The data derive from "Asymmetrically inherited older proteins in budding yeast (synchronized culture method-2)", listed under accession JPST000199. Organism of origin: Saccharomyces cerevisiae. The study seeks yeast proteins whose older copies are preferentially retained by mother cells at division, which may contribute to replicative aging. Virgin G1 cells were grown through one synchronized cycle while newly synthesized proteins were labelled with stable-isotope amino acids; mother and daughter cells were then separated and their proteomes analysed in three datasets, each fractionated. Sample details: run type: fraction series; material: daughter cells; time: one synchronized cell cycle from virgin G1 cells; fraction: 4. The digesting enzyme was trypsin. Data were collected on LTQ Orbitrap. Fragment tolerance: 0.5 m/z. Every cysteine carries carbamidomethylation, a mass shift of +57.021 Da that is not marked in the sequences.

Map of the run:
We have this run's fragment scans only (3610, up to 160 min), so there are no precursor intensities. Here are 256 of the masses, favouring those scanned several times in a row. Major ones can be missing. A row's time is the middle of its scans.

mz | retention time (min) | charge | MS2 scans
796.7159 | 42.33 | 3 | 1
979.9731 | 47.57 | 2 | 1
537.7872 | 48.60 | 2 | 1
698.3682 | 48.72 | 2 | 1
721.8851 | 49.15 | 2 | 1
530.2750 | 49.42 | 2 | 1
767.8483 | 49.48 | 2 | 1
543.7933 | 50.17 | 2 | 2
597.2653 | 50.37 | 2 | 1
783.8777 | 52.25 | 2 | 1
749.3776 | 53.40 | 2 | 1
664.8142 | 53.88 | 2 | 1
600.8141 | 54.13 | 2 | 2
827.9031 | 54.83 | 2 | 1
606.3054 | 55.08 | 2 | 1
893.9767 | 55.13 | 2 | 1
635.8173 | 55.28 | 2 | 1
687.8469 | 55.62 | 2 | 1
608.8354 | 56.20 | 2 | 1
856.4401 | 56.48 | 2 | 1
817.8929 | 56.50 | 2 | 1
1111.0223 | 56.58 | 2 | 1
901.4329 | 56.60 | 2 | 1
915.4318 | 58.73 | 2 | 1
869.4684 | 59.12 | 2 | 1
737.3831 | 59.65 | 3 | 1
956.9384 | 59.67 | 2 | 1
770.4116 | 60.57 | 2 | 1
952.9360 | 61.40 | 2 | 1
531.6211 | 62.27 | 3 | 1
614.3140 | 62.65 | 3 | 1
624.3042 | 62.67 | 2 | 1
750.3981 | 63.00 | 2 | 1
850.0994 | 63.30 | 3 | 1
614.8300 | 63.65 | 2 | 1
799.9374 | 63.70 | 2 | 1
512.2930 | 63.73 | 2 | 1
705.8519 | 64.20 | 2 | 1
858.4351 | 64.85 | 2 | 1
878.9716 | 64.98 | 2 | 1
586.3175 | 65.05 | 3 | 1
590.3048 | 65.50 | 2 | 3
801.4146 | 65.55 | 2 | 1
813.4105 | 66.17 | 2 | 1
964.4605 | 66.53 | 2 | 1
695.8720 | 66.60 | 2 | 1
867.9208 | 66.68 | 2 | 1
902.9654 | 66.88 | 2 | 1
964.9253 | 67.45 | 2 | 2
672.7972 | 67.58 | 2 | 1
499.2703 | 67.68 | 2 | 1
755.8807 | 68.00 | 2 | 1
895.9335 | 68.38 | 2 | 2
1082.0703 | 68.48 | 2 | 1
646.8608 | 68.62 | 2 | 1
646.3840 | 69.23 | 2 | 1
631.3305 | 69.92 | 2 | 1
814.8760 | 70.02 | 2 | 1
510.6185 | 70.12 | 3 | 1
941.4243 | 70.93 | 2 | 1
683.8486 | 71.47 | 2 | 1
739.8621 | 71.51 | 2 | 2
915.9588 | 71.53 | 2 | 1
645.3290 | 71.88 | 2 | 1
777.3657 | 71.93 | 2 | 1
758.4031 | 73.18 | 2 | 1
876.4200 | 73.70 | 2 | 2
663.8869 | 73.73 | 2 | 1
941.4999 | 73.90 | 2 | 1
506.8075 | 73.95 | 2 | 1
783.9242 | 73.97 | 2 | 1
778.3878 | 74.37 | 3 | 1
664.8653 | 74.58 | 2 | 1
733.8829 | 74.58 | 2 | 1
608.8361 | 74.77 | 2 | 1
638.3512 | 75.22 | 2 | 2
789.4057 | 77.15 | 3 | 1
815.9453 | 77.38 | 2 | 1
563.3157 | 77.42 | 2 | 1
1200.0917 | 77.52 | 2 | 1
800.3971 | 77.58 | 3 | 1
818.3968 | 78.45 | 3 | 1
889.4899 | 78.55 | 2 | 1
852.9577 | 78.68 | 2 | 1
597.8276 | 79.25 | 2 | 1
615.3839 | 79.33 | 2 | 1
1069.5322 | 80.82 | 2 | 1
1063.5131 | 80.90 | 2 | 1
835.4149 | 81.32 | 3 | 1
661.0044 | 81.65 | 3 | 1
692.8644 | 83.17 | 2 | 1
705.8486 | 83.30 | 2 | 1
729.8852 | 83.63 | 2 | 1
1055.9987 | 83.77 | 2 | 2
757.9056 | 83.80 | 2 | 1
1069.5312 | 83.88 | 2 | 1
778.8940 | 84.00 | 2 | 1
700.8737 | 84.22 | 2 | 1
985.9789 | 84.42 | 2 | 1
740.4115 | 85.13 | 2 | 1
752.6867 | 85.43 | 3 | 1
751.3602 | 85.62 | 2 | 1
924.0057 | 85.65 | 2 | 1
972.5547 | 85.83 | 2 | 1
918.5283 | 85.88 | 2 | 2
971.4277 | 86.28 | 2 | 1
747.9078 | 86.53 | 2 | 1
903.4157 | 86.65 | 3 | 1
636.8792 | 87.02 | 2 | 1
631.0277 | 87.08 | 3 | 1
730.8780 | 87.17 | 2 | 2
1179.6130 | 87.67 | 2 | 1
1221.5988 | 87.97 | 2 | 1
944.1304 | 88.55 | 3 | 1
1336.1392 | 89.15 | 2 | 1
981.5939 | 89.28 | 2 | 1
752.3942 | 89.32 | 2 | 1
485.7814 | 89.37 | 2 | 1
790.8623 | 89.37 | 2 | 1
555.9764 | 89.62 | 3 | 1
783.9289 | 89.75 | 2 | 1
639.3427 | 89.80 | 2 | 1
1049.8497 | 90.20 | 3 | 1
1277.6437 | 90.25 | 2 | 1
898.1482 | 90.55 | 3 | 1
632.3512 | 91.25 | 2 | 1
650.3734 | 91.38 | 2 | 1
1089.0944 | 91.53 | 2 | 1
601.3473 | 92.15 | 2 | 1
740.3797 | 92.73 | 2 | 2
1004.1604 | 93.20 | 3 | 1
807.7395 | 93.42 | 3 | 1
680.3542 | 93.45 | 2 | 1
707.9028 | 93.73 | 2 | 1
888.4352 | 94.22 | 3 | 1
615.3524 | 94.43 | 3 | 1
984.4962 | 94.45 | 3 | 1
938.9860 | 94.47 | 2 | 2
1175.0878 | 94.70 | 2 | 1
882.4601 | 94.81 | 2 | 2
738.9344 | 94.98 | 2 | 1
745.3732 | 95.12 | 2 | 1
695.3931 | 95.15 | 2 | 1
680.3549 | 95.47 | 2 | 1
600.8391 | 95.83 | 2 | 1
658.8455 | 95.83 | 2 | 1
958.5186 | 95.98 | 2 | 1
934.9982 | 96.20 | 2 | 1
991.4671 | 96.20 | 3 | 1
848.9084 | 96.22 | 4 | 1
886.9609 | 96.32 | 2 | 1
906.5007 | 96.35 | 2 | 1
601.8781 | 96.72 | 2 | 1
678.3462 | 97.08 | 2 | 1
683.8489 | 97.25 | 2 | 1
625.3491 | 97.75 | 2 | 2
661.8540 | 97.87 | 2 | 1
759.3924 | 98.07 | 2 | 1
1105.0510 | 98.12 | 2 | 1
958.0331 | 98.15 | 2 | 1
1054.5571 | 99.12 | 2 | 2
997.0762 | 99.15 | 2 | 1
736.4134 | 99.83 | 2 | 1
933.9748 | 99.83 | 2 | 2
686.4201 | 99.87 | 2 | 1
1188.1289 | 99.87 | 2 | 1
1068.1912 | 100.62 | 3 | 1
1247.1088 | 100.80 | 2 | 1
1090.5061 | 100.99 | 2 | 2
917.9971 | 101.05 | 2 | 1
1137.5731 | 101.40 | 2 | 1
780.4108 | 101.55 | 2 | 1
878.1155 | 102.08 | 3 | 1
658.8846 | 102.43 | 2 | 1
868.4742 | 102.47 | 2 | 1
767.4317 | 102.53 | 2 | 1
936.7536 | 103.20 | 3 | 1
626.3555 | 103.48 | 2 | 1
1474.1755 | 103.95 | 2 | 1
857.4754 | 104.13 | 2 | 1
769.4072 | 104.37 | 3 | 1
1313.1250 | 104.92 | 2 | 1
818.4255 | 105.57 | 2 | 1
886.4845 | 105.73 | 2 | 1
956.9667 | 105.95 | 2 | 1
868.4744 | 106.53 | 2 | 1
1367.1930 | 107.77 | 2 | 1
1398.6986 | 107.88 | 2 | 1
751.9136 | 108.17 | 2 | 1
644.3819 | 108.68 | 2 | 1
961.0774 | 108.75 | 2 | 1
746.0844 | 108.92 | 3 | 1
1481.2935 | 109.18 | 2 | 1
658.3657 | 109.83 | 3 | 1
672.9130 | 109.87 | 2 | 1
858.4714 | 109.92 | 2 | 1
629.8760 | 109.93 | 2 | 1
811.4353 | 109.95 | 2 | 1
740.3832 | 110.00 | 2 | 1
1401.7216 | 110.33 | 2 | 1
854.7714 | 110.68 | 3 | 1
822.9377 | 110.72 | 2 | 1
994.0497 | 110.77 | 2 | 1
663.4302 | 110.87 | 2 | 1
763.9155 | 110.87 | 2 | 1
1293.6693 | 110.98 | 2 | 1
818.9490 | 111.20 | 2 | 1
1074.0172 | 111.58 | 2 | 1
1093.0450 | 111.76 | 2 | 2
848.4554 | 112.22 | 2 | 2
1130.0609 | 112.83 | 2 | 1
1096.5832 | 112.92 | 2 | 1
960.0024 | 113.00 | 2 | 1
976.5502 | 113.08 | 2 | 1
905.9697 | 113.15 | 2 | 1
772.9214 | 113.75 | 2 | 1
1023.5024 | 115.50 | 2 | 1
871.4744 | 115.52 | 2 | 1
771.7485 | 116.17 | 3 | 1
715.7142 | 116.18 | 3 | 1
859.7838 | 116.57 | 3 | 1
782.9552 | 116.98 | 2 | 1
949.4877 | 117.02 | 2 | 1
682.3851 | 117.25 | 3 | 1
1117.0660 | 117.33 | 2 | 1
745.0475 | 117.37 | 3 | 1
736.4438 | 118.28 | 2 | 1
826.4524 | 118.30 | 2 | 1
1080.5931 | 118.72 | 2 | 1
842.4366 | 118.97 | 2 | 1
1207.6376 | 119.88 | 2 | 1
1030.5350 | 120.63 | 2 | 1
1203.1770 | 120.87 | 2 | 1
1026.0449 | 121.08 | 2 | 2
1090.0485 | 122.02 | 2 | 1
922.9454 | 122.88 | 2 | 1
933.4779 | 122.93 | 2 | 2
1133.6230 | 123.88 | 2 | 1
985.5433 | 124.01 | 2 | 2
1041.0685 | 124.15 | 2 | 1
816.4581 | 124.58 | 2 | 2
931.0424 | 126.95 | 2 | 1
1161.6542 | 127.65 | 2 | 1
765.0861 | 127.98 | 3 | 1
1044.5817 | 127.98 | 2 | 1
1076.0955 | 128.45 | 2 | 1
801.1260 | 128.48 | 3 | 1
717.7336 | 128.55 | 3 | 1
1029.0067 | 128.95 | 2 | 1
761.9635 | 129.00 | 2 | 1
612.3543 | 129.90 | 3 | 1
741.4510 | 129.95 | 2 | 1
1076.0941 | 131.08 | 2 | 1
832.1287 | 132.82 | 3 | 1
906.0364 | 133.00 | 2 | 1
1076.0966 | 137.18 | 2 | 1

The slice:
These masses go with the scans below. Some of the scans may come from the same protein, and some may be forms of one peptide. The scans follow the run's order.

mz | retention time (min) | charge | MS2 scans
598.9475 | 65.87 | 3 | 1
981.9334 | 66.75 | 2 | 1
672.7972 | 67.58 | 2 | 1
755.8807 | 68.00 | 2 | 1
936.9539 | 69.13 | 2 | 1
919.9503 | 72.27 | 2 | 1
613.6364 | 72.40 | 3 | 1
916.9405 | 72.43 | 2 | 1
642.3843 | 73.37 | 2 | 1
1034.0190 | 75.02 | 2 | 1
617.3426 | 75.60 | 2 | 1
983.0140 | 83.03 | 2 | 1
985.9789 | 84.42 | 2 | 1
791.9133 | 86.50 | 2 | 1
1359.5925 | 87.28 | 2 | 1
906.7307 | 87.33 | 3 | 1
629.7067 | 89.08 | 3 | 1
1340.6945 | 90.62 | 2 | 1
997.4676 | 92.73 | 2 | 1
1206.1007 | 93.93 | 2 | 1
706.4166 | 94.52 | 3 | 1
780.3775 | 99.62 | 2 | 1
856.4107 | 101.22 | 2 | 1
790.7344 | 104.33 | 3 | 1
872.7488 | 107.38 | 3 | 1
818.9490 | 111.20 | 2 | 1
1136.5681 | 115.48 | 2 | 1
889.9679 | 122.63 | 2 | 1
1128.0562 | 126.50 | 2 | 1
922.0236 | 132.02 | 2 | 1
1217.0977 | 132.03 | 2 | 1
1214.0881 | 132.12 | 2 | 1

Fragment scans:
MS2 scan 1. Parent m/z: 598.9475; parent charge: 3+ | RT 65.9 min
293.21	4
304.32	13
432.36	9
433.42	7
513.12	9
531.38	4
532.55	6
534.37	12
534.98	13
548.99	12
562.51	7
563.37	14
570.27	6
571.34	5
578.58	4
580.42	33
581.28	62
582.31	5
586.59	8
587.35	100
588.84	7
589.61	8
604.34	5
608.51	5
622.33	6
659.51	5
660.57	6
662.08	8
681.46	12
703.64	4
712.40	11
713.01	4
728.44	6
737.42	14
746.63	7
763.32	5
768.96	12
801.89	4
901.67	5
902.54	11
Marked peaks: 304.32 (y2), 534.37 (y4), 681.46 (y5), 604.34 (y9++), 662.08 (y10++), 712.40 (y11++), 768.96 (y12++), 513.12 (y12+++), 432.36 (b7++), 746.63 (b12++), 570.27 (b5-H2O), 548.99 (b9-H2O++), 737.42 (b12-H2O++)
Possible peptides:
1. EEITDKFNHFTEER: 0.99
Protein: V-type proton ATPase subunit F (VMA7, P39111)

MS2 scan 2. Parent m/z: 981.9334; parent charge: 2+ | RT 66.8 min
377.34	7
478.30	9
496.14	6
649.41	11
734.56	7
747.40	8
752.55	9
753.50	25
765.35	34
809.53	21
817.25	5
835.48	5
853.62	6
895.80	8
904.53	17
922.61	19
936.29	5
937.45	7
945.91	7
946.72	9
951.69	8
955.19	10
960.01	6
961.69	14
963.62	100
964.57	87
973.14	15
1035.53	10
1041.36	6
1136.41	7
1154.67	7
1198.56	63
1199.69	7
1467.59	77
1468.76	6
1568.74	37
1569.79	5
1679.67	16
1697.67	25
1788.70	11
Marked peaks: 649.41 (y6), 809.53 (y7), 922.61 (y8), 1035.53 (y9), 1198.56 (y10), 1467.59 (y13), 734.56 (y13++), 1568.74 (y14), 1697.67 (y15), 496.14 (b4), 765.35 (b7), 1041.36 (b9), 1154.67 (b10), 1788.70 (b16), 1679.67 (y15-H2O), 377.34 (b3-H2O), 478.30 (b4-H2O), 747.40 (b7-H2O), 1136.41 (b10-H2O), 904.53 (y16-H2O++ or y8-H2O), 973.14 (p-H2O++), 1199.69 (y10 M+1), 1468.76 (y13 M+1), 1569.79 (y14 M+1)
Possible peptides:
1. HQETPGDYLLCSGSQDR: 0.99
Protein: Elongator complex protein 2 (ELP2, P42935)

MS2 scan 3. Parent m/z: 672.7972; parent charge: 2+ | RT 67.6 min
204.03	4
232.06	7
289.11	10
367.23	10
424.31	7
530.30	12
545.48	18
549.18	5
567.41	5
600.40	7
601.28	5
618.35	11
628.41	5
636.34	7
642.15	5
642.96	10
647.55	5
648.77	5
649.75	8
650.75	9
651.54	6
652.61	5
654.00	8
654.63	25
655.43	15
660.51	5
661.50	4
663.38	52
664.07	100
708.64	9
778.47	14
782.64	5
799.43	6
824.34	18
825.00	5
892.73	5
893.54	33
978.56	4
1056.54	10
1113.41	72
Marked peaks: 778.47 (y6), 893.54 (y7), 1056.54 (y8), 1113.41 (y9), 232.06 (b2), 289.11 (b3), 567.41 (b5), 549.18 (b5-H2O), 204.03 (a2), 424.31 (a4), 664.07 (p-H2O++)
Possible peptides:
1. CAGYDELYGYK[Label:13C(6)]: 0.99
Protein: Phosphatidylinositol transfer protein SFH5 (SFH5, P47008)

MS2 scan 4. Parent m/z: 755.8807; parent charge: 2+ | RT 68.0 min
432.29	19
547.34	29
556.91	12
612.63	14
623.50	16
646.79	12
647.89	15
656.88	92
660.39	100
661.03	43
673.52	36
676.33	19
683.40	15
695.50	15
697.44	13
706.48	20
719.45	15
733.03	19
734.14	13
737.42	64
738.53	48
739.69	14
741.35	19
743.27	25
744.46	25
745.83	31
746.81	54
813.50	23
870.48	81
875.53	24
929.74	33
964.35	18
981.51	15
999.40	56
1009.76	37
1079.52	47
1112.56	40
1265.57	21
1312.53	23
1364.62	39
Marked peaks: 432.29 (y3), 547.34 (y4), 676.33 (y5), 813.50 (y6), 870.48 (y7), 999.40 (y8), 1112.56 (y9), 556.91 (y9++), 1312.53 (y11), 656.88 (y11++), 706.48 (y12++), 964.35 (b9), 1079.52 (b10), 1265.57 (b11), 1364.62 (b12), 981.51 (y8-H2O), 647.89 (y11-H2O++), 697.44 (y12-H2O++), 746.81 (p-H2O++)
Possible peptides:
1. VVAELEGHEDWVK: 0.99
Protein: Elongator complex protein 2 (ELP2, P42935)

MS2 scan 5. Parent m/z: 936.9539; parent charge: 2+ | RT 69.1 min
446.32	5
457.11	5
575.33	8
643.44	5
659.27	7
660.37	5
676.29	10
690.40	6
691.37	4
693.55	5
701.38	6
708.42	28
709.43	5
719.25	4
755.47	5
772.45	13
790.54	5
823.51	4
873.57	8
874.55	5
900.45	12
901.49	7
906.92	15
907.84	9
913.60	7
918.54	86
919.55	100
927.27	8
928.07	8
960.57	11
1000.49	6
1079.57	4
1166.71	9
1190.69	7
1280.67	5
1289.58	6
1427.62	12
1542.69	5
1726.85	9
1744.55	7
Marked peaks: 873.57 (y8), 960.57 (y9), 913.60 (b8), 1000.49 (b9), 1289.58 (b12-H2O), 772.45 (a7), 928.07 (p-H2O++), 874.55 (y8 M+1)
Possible peptides:
1. K[Label:13C(6)]SDDFNSLSGSYNLADK[Label:13C(6)]: 0.30
2. something unlisted: 0.70
Protein: Essential nuclear protein 1 (ENP1, P38333), if the peptide is right

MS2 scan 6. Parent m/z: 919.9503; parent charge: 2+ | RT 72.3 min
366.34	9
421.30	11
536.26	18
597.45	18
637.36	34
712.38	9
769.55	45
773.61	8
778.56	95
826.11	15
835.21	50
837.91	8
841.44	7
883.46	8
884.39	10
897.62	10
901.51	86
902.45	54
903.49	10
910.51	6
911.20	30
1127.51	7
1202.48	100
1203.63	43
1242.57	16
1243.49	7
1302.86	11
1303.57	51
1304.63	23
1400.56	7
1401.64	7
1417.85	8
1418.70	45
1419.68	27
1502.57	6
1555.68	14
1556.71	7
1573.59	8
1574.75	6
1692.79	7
Marked peaks: 597.45 (y5), 712.38 (y6), 841.44 (y7), 1202.48 (y10), 1303.57 (y11), 1418.70 (y12), 1555.68 (y13), 778.56 (y13++), 835.21 (y14++), 884.39 (y15++), 421.30 (b4), 536.26 (b5), 637.36 (b6), 897.62 (b8), 1127.51 (b10), 1242.57 (b11), 1502.57 (b13), 1573.59 (b14), 1400.56 (y12-H2O), 1401.64 (y12-NH3), 769.55 (y13-H2O++), 826.11 (y14-H2O++), 911.20 (p-H2O++), 1203.63 (y10 M+1), 1243.49 (b11 M+1), 1304.63 (y11 M+1), 1419.68 (y12 M+1), 1574.75 (b14 M+1)
Possible peptides:
1. AVIHDTPYTEDMEALK[Label:13C(6)]: 0.99
Protein: Protein SSD1 (SSD1, P24276)

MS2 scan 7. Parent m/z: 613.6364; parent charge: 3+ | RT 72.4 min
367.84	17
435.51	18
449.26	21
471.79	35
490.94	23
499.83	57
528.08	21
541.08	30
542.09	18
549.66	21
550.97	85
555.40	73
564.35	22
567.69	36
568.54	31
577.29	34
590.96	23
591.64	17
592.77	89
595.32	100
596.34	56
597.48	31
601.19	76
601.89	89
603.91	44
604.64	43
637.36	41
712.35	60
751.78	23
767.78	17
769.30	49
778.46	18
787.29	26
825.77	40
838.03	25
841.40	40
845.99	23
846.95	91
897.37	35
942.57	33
The same neutral mass as scan 6, at another charge and at about the same time. Recurring here: that scan's b6, b8, y6 and y7.
Marked peaks: 712.35 (y6), 841.40 (y7), 942.57 (y8), 471.79 (y8++), 601.89 (y10++), 637.36 (b6), 367.84 (b7++), 897.37 (b8), 499.83 (b9++), 564.35 (b10++), 751.78 (b13++), 787.29 (b14++), 490.94 (b9-H2O++), 449.26 (b8++ or y4-NH3), 778.46 (y13++ or b14-H2O++)
Possible peptides:
1. AVIHDTPYTEDMEALK[Label:13C(6)]: 0.99
Protein: Protein SSD1 (SSD1, P24276)

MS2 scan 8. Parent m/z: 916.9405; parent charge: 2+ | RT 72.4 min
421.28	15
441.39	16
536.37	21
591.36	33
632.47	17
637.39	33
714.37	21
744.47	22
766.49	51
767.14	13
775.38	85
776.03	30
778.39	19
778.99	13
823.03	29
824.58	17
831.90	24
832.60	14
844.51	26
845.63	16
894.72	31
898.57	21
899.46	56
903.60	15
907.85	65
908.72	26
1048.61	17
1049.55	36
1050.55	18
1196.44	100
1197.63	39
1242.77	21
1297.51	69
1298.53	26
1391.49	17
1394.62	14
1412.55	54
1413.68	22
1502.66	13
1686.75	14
Against scan 6, this peptide measures about 6.02 Da lighter. Recurring here: that scan's b4, b5, b6, b11 and b13. Shifted by that mass, divided by the ion's charge: scan 6's y5 to 591.36, y10 to 1196.44, y11 to 1297.51, y12 to 1412.55, y13++ to 775.38.
Marked peaks: 591.36 (y5), 1196.44 (y10), 1297.51 (y11), 1412.55 (y12), 775.38 (y13++), 831.90 (y14++), 421.28 (b4), 536.37 (b5), 637.39 (b6), 1242.77 (b11), 1502.66 (b13), 1686.75 (b15), 1394.62 (y12-H2O), 766.49 (y13-H2O++), 823.03 (y14-H2O++), 907.85 (p-H2O++), 1197.63 (y10 M+1), 1298.53 (y11 M+1), 1413.68 (y12 M+1)
Possible peptides:
1. AVIHDTPYTEDMEALK: 0.99
Protein: Protein SSD1 (SSD1, P24276)

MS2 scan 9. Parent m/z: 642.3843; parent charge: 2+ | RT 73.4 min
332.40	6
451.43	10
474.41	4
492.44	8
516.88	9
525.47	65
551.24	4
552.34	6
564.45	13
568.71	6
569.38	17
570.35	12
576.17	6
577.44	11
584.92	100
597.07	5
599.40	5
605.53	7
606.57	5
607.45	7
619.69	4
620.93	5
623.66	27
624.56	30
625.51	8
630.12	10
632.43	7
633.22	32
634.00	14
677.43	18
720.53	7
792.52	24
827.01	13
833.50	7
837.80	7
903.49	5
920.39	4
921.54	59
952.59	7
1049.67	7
Marked peaks: 451.43 (y4), 564.45 (y5), 677.43 (y6), 792.52 (y7), 921.54 (y8), 584.92 (y10++), 492.44 (b4), 607.45 (b5), 720.53 (b6), 833.50 (b7), 903.49 (y8-H2O), 474.41 (b4-H2O), 633.22 (p-H2O++)
Possible peptides:
1. DLK[Label:13C(6)]EDIILNAK[Label:13C(6)]: 0.99
Protein: 60S ribosome subunit biogenesis protein NOP8 (NOP8, Q08287)

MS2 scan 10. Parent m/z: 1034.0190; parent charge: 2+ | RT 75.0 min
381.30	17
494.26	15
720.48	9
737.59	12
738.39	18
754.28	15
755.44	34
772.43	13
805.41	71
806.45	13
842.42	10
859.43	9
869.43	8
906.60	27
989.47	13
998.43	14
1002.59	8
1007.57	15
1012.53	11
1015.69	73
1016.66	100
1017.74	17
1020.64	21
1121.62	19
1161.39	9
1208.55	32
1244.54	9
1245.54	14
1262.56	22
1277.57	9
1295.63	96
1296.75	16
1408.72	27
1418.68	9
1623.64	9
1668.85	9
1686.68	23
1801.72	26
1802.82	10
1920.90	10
Marked peaks: 381.30 (y3), 494.26 (y4), 805.41 (y7), 906.60 (y8), 1020.64 (y9), 1121.62 (y10), 1208.55 (y11), 1295.63 (y12), 1408.72 (y13), 1623.64 (y15), 772.43 (b7), 859.43 (b8), 1161.39 (b11), 1262.56 (b12), 1686.68 (b16), 1801.72 (b17), 1002.59 (y9-H2O), 1277.57 (y12-H2O), 754.28 (b7-H2O), 755.44 (b7-NH3), 842.42 (b8-NH3), 1244.54 (b12-H2O), 1245.54 (b12-NH3), 1668.85 (b16-H2O), 806.45 (y7 M+1), 1296.75 (y12 M+1), 1802.82 (b17 M+1)
Possible peptides:
1. NNNTSQISSTNTPDVIDLK[Label:13C(6)]: 0.99
Protein: Actin-like protein ARP8 (ARP8, Q12386)

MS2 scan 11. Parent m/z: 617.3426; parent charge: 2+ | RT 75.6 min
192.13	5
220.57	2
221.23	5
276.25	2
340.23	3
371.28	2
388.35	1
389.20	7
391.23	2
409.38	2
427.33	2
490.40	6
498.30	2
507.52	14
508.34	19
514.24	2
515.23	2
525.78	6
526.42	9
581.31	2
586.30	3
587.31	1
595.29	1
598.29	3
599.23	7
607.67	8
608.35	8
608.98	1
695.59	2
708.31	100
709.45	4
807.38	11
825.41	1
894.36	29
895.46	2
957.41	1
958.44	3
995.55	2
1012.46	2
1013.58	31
Marked peaks: 391.23 (y3), 708.31 (y6), 807.38 (y7), 427.33 (b4), 526.42 (b5), 958.44 (b9), 508.34 (b5-H2O), 498.30 (a5), 608.35 (p-H2O++), 709.45 (y6 M+1)
Possible peptides:
1. KNALVGLFDEK: 0.80
2. something unlisted: 0.20
Protein: Inner nuclear membrane protein SRC1 (SRC1, Q03707), if the peptide is right

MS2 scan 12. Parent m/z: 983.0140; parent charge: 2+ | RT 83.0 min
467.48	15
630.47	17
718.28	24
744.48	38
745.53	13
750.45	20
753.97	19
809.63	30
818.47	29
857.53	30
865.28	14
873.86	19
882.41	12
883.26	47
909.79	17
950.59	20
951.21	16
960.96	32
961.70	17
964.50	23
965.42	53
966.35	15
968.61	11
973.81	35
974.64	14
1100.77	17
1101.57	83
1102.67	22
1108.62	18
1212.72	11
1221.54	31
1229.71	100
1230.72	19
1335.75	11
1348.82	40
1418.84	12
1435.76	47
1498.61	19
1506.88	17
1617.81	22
Marked peaks: 467.48 (y4), 630.47 (y5), 744.48 (y6), 857.53 (y7), 1101.57 (y9), 1348.82 (y11), 1435.76 (y12), 1506.88 (y13), 753.97 (y13++), 818.47 (y14++), 883.26 (y15++), 1108.62 (b10), 1221.54 (b11), 1335.75 (b12), 968.61 (y8-H2O), 1418.84 (y12-NH3), 1617.81 (y14-H2O), 809.63 (y14-H2O++), 973.81 (p-H2O++), 745.53 (y6 M+1), 1102.67 (y9 M+1)
Possible peptides:
1. TVEEASLK[Label:13C(6)]DEINYLNSK[Label:13C(6)]: 0.99
Protein: Protein SPA2 (SPA2, P23201)

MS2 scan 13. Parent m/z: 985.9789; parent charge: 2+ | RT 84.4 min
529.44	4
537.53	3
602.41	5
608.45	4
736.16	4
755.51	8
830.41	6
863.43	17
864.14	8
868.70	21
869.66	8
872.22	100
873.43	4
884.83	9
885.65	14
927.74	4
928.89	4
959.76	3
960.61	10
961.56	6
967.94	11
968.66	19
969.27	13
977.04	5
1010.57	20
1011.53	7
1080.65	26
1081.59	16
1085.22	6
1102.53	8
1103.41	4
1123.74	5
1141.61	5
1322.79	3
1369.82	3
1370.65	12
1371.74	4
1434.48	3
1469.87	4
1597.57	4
Marked peaks: 537.53 (y4), 608.45 (y5), 1141.61 (y9), 1370.65 (y11), 872.22 (y14++), 830.41 (b7), 1597.57 (b13), 1123.74 (y9-H2O), 977.04 (p-H2O++), 1371.74 (y11 M+1)
Possible peptides:
1. VEPFKNDQEFEAYLNK: 0.90
Protein: NAD-specific glutamate dehydrogenase (GDH2, P33327)

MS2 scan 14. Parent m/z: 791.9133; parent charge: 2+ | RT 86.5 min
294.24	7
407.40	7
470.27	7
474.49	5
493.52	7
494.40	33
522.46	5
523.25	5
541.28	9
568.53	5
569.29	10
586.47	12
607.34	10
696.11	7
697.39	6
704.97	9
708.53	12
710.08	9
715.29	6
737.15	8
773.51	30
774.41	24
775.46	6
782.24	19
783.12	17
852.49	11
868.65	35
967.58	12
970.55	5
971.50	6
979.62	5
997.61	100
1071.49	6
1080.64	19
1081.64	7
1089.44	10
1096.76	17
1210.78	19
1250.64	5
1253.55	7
Marked peaks: 294.24 (y2), 407.40 (y3), 494.40 (y4), 607.34 (y5), 708.53 (y6), 868.65 (y7), 997.61 (y8), 1096.76 (y9), 1210.78 (y10), 586.47 (b6), 715.29 (b7), 1089.44 (b10), 979.62 (y8-H2O), 704.97 (y12-H2O++), 470.27 (b5-NH3), 568.53 (b6-H2O), 569.29 (b6-NH3), 697.39 (b7-H2O), 1071.49 (b10-H2O)
Possible peptides:
1. VGSENVECTISILR[Label:13C(6)]: 0.99
Protein: Transcription regulatory protein SNF12 (SNF12, P53628)

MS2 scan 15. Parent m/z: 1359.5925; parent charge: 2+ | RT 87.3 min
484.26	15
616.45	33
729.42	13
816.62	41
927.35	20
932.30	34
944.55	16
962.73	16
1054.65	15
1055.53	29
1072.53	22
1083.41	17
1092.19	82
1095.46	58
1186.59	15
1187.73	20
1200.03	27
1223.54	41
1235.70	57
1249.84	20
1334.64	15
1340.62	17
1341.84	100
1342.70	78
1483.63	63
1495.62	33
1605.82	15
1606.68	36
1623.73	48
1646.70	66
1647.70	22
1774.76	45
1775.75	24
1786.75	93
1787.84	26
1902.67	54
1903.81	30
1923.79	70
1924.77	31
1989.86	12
Marked peaks: 616.45 (y5), 729.42 (y6), 816.62 (y7), 944.55 (y8), 1072.53 (y9), 1235.70 (y10), 1495.62 (y12), 1623.73 (y13), 1786.75 (y14), 1923.79 (y15), 962.73 (y15++), 1092.19 (y17++), 1200.03 (y19++), 1249.84 (y20++), 932.30 (b8), 1095.46 (b9), 1223.54 (b10), 1483.63 (b12), 1646.70 (b13), 1774.76 (b14), 1902.67 (b15), 1989.86 (b16), 484.26 (y4-H2O), 927.35 (y8-NH3), 1054.65 (y9-H2O), 1055.53 (y9-NH3), 1605.82 (y13-H2O), 1334.64 (b11-H2O), 1647.70 (b13 M+1), 1775.75 (b14 M+1), 1787.84 (y14 M+1), 1903.81 (b15 M+1), 1924.77 (y15 M+1)
Possible peptides:
1. GYVTDMQHYQEMYQQSINEPEK: 0.99
Protein: Acetyl-coenzyme A synthetase 2 (ACS2, P52910)

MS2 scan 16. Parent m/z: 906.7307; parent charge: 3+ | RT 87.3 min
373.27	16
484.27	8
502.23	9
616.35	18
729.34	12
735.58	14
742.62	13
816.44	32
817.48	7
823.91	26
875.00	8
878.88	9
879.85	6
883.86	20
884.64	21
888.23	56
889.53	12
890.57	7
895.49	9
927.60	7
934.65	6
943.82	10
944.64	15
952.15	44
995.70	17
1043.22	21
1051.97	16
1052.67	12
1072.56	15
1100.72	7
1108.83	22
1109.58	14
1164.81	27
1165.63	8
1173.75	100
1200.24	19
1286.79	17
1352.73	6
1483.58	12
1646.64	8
The same neutral mass as scan 15, in a different charge state and at about the same time. Shared peaks include scan 15's b12, b13, y5, y6, y7, y8, y9 and y19++.
Marked peaks: 373.27 (y3), 502.23 (y4), 616.35 (y5), 729.34 (y6), 816.44 (y7), 944.64 (y8), 1072.56 (y9), 1200.24 (y19++), 1352.73 (b11), 1483.58 (b12), 742.62 (b12++), 1646.64 (b13), 823.91 (b13++), 888.23 (b14++), 952.15 (b15++), 995.70 (b16++), 1051.97 (b17++), 1108.83 (b18++), 1173.75 (b19++), 1286.79 (b21++), 484.27 (y4-H2O), 927.60 (y8-NH3), 878.88 (b14-H2O++), 1043.22 (b17-H2O++), 817.48 (y7 M+1)
Possible peptides:
1. GYVTDMQHYQEMYQQSINEPEK: 0.99
Protein: Acetyl-coenzyme A synthetase 2 (ACS2, P52910)

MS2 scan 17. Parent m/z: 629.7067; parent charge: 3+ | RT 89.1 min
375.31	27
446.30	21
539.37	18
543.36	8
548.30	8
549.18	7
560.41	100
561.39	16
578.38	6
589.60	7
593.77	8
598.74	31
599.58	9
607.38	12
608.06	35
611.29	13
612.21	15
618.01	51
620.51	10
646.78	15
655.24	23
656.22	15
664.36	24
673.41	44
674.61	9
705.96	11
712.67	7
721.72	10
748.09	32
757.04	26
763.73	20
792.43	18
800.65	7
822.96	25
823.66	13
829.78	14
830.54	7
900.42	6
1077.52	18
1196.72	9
Marked peaks: 375.31 (y3), 608.06 (y12++), 664.36 (y13++), 560.41 (b5), 673.41 (b6), 757.04 (b15++), 800.65 (b16++), 748.09 (b15-H2O++), 561.39 (b5 M+1), 674.61 (b6 M+1)
Possible peptides:
1. EFIGLLGAKKTPLSGSIR: 0.90
Protein: Peroxiredoxin DOT5 (DOT5, P40553)

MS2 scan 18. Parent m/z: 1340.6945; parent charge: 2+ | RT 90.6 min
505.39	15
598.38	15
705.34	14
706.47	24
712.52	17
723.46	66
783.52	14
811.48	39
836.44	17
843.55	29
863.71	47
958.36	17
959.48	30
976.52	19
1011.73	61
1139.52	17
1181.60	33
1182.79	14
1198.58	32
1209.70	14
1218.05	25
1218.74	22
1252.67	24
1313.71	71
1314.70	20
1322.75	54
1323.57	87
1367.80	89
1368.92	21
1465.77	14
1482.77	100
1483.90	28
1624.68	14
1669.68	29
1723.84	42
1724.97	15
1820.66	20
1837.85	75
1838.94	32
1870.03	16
Marked peaks: 843.55 (y8), 1198.58 (y11), 1313.71 (y12), 1669.68 (y16), 1870.03 (y18), 712.52 (b6), 811.48 (b7), 1011.73 (b9), 1139.52 (b11), 1252.67 (b12), 1367.80 (b13), 1482.77 (b14), 1723.84 (b16), 1837.85 (b17), 1218.05 (b23++), 1181.60 (y11-NH3), 1465.77 (b14-NH3), 783.52 (a7), 1182.79 (y11-NH3 M+1), 1314.70 (y12 M+1), 1368.92 (b13 M+1), 1483.90 (b14 M+1), 1724.97 (b16 M+1), 1838.94 (b17 M+1)
Possible peptides:
1. RNNTIIVAEGALDDQLNPVTANDVK: 0.90
Protein: ATP-dependent 6-phosphofructokinase subunit alpha (PFK1, P16861)

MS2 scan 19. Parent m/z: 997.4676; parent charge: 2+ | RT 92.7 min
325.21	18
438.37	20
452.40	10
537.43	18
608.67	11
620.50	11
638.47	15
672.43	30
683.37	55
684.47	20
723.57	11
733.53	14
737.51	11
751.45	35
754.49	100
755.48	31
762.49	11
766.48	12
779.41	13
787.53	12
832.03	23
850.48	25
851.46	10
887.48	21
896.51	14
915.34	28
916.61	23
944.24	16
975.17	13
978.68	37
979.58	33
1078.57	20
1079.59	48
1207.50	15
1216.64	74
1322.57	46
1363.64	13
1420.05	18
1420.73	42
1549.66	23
Marked peaks: 672.43 (y6), 787.53 (y7), 916.61 (y8), 1079.59 (y9), 1216.64 (y10), 1363.64 (y11), 1420.73 (y12), 1549.66 (y13), 832.03 (y14++), 896.51 (y15++), 915.34 (b8), 1078.57 (b9), 1207.50 (b10), 1322.57 (b11), 766.48 (y13-H2O++), 887.48 (a8 or y15-H2O++)
Possible peptides:
1. MAEIEGFHYEDTLTGFK[Label:13C(6)]: 0.99
Protein: Phosphoribomutase (PRM15, Q03262)

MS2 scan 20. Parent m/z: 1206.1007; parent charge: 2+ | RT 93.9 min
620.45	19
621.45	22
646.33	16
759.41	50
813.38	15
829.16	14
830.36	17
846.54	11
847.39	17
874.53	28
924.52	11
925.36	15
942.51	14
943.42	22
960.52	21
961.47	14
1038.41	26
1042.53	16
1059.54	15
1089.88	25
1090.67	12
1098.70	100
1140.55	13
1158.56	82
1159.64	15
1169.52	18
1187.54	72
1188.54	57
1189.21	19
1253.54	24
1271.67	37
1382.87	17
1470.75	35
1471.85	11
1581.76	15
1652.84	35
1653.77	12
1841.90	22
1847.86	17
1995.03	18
Marked peaks: 646.33 (y5), 759.41 (y6), 874.53 (y7), 1158.56 (y10), 1271.67 (y11), 1470.75 (y13), 1841.90 (y16), 1098.70 (y19++), 813.38 (b7), 1140.55 (b10), 1253.54 (b11), 1652.84 (b15), 1995.03 (b18), 1581.76 (y14-NH3), 924.52 (b8-NH3), 1159.64 (y10 M+1), 1471.85 (y13 M+1), 1653.77 (b15 M+1)
Possible peptides:
1. SKPEQGWQAQIGNIDINDLER: 0.99
Protein: Protein SST2 (SST2, P11972)

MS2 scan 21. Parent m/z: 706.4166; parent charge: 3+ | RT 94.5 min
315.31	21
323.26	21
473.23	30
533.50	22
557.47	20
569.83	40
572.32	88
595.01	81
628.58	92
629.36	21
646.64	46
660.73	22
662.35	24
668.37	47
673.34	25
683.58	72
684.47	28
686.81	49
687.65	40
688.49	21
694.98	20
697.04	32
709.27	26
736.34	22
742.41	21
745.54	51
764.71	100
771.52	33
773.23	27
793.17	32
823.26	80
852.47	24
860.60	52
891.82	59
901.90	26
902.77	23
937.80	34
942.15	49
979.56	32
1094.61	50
Marked peaks: no ion series assigned
Possible peptides: no peptide assigned

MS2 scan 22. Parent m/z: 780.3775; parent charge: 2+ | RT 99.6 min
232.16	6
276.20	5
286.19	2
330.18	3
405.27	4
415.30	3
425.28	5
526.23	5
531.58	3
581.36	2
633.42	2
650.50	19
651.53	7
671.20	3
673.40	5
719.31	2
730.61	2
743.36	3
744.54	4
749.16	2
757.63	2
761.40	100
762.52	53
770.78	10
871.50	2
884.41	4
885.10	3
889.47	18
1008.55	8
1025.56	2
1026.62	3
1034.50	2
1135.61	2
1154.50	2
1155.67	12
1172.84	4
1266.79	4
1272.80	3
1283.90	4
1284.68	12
Marked peaks: no ion series assigned
Possible peptides: unknown

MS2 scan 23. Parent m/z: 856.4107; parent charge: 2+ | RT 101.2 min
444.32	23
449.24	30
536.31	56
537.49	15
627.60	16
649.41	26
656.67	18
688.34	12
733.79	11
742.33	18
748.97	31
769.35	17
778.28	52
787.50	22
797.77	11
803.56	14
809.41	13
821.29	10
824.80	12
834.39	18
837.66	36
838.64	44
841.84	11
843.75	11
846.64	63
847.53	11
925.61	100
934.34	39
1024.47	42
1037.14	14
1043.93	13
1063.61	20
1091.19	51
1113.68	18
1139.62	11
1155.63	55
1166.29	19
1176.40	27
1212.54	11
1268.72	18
Marked peaks: 449.24 (y3), 536.31 (y4), 649.41 (y5), 778.28 (y6), 925.61 (y7), 1024.47 (y8), 1155.63 (y9), 1268.72 (y10), 444.32 (b5), 688.34 (b7), 787.50 (b8), 1063.61 (b10), 537.49 (y4 M+1)
Possible peptides:
1. LGASDIMVFEISNCR: 0.99
Protein: ATP phosphoribosyltransferase (HIS1, P00498)

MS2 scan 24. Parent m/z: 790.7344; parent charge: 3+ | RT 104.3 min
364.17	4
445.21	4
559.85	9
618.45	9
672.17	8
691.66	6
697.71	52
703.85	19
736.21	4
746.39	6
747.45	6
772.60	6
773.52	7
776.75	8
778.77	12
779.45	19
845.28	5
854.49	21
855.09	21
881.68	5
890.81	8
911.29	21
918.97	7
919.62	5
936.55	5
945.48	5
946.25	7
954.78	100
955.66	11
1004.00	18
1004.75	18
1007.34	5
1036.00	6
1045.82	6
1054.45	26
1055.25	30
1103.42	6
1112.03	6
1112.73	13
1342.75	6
Marked peaks: 618.45 (y5), 559.85 (y9++), 747.45 (y12++), 854.49 (y14++), 911.29 (y15++), 954.78 (y16++), 1004.00 (y17++), 364.17 (b3), 776.75 (b7), 1045.82 (y18-H2O++), 697.71 (y18-H2O+++), 445.21 (b4-H2O), 703.85 (y18+++ or b18+++)
Possible peptides:
1. FDTVSILTFLDKEDKPVCDK: 0.99
Protein: U3 small nucleolar RNA-associated protein 10 (UTP10, P42945)

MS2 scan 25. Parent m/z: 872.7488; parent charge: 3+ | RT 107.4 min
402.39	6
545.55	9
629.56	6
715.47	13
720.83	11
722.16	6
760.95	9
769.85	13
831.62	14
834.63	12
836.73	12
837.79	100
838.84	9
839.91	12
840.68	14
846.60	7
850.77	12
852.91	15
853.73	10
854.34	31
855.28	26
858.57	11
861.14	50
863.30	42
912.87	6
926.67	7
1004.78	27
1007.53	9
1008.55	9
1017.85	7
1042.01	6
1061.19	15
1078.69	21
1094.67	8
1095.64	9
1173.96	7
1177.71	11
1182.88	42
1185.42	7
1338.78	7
Marked peaks: 1007.53 (y9), 1078.69 (y10), 1177.71 (y11), 852.91 (y15++), 1004.78 (y18++), 1061.19 (y19++), 1182.88 (y21++), 834.63 (y22+++), 769.85 (b13++), 926.67 (b16++), 1185.42 (b21++), 760.95 (b13-H2O++)
Possible peptides:
1. DHDQLSTDFENHVANQLSGLFTK: 0.90
Protein: Protein BZZ1 (BZZ1, P38822)

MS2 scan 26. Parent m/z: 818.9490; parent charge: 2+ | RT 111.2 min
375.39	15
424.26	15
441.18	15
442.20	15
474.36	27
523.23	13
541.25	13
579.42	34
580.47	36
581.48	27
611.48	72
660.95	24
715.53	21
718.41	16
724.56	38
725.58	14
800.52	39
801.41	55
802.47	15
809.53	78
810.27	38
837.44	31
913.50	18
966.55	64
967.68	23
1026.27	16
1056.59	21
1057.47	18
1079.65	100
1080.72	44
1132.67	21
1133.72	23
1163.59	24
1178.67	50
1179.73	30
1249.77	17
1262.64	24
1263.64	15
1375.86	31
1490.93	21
Marked peaks: 375.39 (y3), 474.36 (y4), 611.48 (y5), 724.56 (y6), 837.44 (y7), 966.55 (y8), 1079.65 (y9), 1178.67 (y10), 1249.77 (y11), 660.95 (y12++), 718.41 (y13++), 800.52 (b8), 913.50 (b9), 1163.59 (b11), 1262.64 (b12), 1375.86 (b13), 1490.93 (b14), 441.18 (b5-H2O), 541.25 (b6-NH3), 809.53 (p-H2O++), 725.58 (y6 M+1), 967.68 (y8 M+1), 1080.72 (y9 M+1), 1179.73 (y10 M+1), 1263.64 (b12 M+1)
Possible peptides:
1. SNDAAVLEILHVLDK: 0.99
Protein: Transcription elongation factor S-II (DST1, P07273)

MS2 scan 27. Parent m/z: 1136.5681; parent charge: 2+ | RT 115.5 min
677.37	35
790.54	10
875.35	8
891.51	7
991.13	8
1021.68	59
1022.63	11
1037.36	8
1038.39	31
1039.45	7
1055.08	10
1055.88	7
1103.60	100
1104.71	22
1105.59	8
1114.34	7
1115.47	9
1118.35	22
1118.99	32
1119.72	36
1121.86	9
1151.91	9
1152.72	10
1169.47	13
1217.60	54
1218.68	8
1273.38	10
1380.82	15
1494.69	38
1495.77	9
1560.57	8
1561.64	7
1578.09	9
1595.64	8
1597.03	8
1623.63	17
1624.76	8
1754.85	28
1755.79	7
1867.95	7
Marked peaks: 677.37 (y6), 790.54 (y7), 891.51 (y8), 1103.60 (y10), 1217.60 (y11), 1380.82 (y12), 1494.69 (y13), 1623.63 (y14), 1754.85 (y15), 1867.95 (y16), 991.13 (y17++), 1169.47 (b9), 1595.64 (b13), 875.35 (b7-NH3), 1037.36 (b8-H2O), 1038.39 (b8-NH3), 1039.45 (b8-NH3 M+1), 1104.71 (y10 M+1), 1218.68 (y11 M+1), 1495.77 (y13 M+1), 1624.76 (y14 M+1), 1755.79 (y15 M+1)
Possible peptides:
1. QYLIMENYNPDTIFNGIVK: 0.99
Protein: Protein DOA1 (DOA1, P36037)

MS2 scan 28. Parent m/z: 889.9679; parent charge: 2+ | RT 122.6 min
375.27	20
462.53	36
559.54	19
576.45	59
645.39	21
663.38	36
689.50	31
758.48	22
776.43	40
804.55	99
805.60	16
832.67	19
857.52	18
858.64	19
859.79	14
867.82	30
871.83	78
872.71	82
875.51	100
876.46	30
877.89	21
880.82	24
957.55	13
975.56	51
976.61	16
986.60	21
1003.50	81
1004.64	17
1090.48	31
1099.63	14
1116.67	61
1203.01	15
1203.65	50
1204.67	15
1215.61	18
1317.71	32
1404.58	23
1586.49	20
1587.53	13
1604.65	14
Marked peaks: 375.27 (y3), 576.45 (y5), 689.50 (y6), 804.55 (y7), 875.51 (y8), 1003.50 (y9), 1116.67 (y10), 1215.61 (y11), 663.38 (b6), 776.43 (b7), 975.56 (b9), 1090.48 (b10), 1203.65 (b11), 1317.71 (b12), 857.52 (y8-H2O), 986.60 (y9-NH3), 1099.63 (y10-NH3), 645.39 (b6-H2O), 758.48 (b7-H2O), 957.55 (b9-H2O), 880.82 (p-H2O++), 805.60 (y7 M+1), 876.46 (y8 M+1), 976.61 (b9 M+1), 1004.64 (y9 M+1), 1204.67 (b11 M+1)
Possible peptides:
1. SSFLEVIQADLNSSIR: 0.99
Protein: eRF1 methyltransferase catalytic subunit MTQ2 (MTQ2, Q03920)

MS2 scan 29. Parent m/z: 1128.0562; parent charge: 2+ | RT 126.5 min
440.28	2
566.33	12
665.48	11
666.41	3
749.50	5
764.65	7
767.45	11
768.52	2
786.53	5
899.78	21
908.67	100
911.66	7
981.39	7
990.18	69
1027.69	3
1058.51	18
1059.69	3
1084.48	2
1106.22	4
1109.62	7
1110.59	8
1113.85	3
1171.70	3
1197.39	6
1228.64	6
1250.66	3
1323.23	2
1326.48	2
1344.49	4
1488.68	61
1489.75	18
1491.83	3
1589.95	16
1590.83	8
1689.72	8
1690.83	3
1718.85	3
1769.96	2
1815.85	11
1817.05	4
Marked peaks: 566.33 (y5), 665.48 (y6), 764.65 (y7), 911.66 (y8), 1058.51 (y9), 1171.70 (y10), 1228.64 (y11), 1488.68 (y13), 1589.95 (y14), 1815.85 (y16), 908.67 (y16++), 990.18 (y17++), 440.28 (b3), 767.45 (b6), 1084.48 (b9), 1197.39 (b10), 1344.49 (b11), 1491.83 (b12), 1689.72 (b14), 786.53 (y14-H2O++), 899.78 (y16-H2O++), 749.50 (b6-H2O), 1326.48 (b11-H2O), 768.52 (b6 M+1), 1059.69 (y9 M+1), 1489.75 (y13 M+1), 1690.83 (b14 M+1)
Possible peptides:
1. FEYPETPYGIFFVVGNTFK: 0.99
Protein: NAD-specific glutamate dehydrogenase (GDH2, P33327)

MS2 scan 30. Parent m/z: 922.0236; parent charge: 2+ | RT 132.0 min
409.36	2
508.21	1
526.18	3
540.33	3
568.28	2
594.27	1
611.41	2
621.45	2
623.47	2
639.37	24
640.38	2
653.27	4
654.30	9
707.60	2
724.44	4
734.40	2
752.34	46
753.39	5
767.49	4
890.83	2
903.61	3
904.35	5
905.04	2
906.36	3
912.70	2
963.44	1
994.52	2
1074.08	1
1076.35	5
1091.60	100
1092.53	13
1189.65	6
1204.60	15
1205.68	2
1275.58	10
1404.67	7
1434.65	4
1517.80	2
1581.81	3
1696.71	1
Marked peaks: 409.36 (y3), 654.30 (y5), 767.49 (y6), 1091.60 (y9), 1204.60 (y10), 1275.58 (y11), 1404.67 (y12), 568.28 (b5), 639.37 (b6), 752.34 (b7), 1189.65 (b11), 1434.65 (b13), 1581.81 (b14), 621.45 (b6-H2O), 734.40 (b7-H2O), 724.44 (a7), 640.38 (b6 M+1), 753.39 (b7 M+1), 1092.53 (y9 M+1), 1205.68 (y10 M+1)
Possible peptides:
1. VILIEALPNILNMFDK: 0.99
Protein: External NADH-ubiquinone oxidoreductase 2, mitochondrial (NDE2, Q07500)

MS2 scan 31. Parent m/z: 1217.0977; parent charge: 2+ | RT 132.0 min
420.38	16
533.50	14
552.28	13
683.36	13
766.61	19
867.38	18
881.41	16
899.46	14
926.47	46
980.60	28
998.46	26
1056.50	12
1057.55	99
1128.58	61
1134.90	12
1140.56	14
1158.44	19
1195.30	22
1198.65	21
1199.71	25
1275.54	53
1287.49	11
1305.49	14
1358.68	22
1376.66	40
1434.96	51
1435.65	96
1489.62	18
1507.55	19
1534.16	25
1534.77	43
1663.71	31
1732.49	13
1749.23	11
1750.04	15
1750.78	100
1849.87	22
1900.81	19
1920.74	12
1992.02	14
Marked peaks: 766.61 (y7), 926.47 (y8), 1057.55 (y9), 1128.58 (y10), 1275.54 (y11), 1435.65 (y12), 1534.77 (y13), 1663.71 (y14), 1750.78 (y15), 1849.87 (y16), 1920.74 (y17), 1992.02 (y18), 683.36 (b7), 899.46 (b9), 998.46 (b10), 1158.44 (b11), 1305.49 (b12), 1376.66 (b13), 881.41 (b9-H2O), 980.60 (b10-H2O), 1140.56 (b11-H2O), 1358.68 (b13-H2O), 1489.62 (b14-H2O)
Possible peptides:
1. ITVQAAVSEVCFAMCNLIDSAK[Label:13C(6)]: 0.99
Protein: Protein SPA2 (SPA2, P23201)

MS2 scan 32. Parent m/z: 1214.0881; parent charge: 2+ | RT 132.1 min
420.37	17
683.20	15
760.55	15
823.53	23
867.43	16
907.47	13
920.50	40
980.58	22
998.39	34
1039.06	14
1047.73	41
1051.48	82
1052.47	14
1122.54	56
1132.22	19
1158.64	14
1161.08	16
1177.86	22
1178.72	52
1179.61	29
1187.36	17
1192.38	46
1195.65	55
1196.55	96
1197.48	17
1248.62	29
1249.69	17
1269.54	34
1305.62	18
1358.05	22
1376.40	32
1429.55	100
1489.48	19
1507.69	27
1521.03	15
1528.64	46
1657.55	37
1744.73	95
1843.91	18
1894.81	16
Relative to scan 31, the neutral mass is about 6.02 Da lighter. Recurring here: that scan's b7, b10, b11 and b12. Moved by the same mass: that scan's y7 to 760.55, y8 to 920.50, y9 to 1051.48, y10 to 1122.54, y11 to 1269.54.
Marked peaks: 760.55 (y7), 920.50 (y8), 1051.48 (y9), 1122.54 (y10), 1269.54 (y11), 1429.55 (y12), 1528.64 (y13), 1657.55 (y14), 1744.73 (y15), 1843.91 (y16), 683.20 (b7), 998.39 (b10), 1158.64 (b11), 1305.62 (b12), 1507.69 (b14), 1894.81 (b17), 980.58 (b10-H2O), 1052.47 (y9 M+1)
Possible peptides:
1. ITVQAAVSEVCFAMCNLIDSAK: 0.99
Protein: Protein SPA2 (SPA2, P23201)

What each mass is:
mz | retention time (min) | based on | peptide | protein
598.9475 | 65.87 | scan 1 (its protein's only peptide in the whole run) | EEITDKFNHFTEER | VMA7 (rests on one peptide)
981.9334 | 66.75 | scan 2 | HQETPGDYLLCSGSQDR | ELP2
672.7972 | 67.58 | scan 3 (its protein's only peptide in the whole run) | CAGYDELYGYK[Label:13C(6)] | SFH5 (rests on one peptide)
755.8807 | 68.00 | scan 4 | VVAELEGHEDWVK | ELP2
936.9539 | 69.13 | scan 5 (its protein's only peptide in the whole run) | K[Label:13C(6)]SDDFNSLSGSYNLADK[Label:13C(6)] (only a guess) | ENP1, if the peptide is right (rests on one peptide)
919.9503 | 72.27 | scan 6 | AVIHDTPYTEDMEALK[Label:13C(6)] | SSD1
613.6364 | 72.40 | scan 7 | AVIHDTPYTEDMEALK[Label:13C(6)] | SSD1
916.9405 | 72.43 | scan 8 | AVIHDTPYTEDMEALK | SSD1
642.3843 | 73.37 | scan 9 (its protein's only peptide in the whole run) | DLK[Label:13C(6)]EDIILNAK[Label:13C(6)] | NOP8 (rests on one peptide)
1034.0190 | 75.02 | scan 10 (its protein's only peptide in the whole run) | NNNTSQISSTNTPDVIDLK[Label:13C(6)] | ARP8 (rests on one peptide)
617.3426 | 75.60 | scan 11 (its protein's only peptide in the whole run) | KNALVGLFDEK (uncertain) | SRC1, if the peptide is right (rests on one peptide)
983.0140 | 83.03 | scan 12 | TVEEASLK[Label:13C(6)]DEINYLNSK[Label:13C(6)] | SPA2
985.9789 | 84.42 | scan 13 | VEPFKNDQEFEAYLNK | GDH2
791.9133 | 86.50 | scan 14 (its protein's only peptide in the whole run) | VGSENVECTISILR[Label:13C(6)] | SNF12 (rests on one peptide)
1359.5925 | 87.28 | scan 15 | GYVTDMQHYQEMYQQSINEPEK | ACS2
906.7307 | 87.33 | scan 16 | GYVTDMQHYQEMYQQSINEPEK | ACS2
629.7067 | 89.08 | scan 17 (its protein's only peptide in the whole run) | EFIGLLGAKKTPLSGSIR | DOT5 (rests on one peptide)
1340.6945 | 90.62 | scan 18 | RNNTIIVAEGALDDQLNPVTANDVK | PFK1
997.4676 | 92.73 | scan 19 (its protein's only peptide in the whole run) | MAEIEGFHYEDTLTGFK[Label:13C(6)] | PRM15 (rests on one peptide)
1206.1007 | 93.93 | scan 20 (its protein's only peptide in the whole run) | SKPEQGWQAQIGNIDINDLER | SST2 (rests on one peptide)
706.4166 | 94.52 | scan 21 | unlabelled | -
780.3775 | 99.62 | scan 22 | unlabelled | -
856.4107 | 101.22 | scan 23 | LGASDIMVFEISNCR | HIS1
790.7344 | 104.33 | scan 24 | FDTVSILTFLDKEDKPVCDK | UTP10
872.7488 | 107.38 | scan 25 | DHDQLSTDFENHVANQLSGLFTK | BZZ1
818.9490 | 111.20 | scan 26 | SNDAAVLEILHVLDK | DST1
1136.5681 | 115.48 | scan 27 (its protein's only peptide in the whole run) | QYLIMENYNPDTIFNGIVK | DOA1 (rests on one peptide)
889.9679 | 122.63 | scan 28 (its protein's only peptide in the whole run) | SSFLEVIQADLNSSIR | MTQ2 (rests on one peptide)
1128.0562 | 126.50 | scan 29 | FEYPETPYGIFFVVGNTFK | GDH2
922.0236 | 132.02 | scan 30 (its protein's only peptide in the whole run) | VILIEALPNILNMFDK | NDE2 (rests on one peptide)
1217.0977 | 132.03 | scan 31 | ITVQAAVSEVCFAMCNLIDSAK[Label:13C(6)] | SPA2
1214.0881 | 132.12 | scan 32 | ITVQAAVSEVCFAMCNLIDSAK | SPA2

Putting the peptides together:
- Scans 2 and 4: 2 peptides of Elongator complex protein 2 (ELP2, P42935). These scans cover residues 194-206 and 212-228 of its 788 residues.
- Scans 12, 31 and 32: 2 peptides of Protein SPA2 (SPA2, P23201). These scans cover residues 499-520 and 1448-1464 of its 1466 residues.
- Scans 13 and 29: 2 peptides of NAD-specific glutamate dehydrogenase (GDH2, P33327). These scans cover residues 489-504 and 552-570 of its 1092 residues.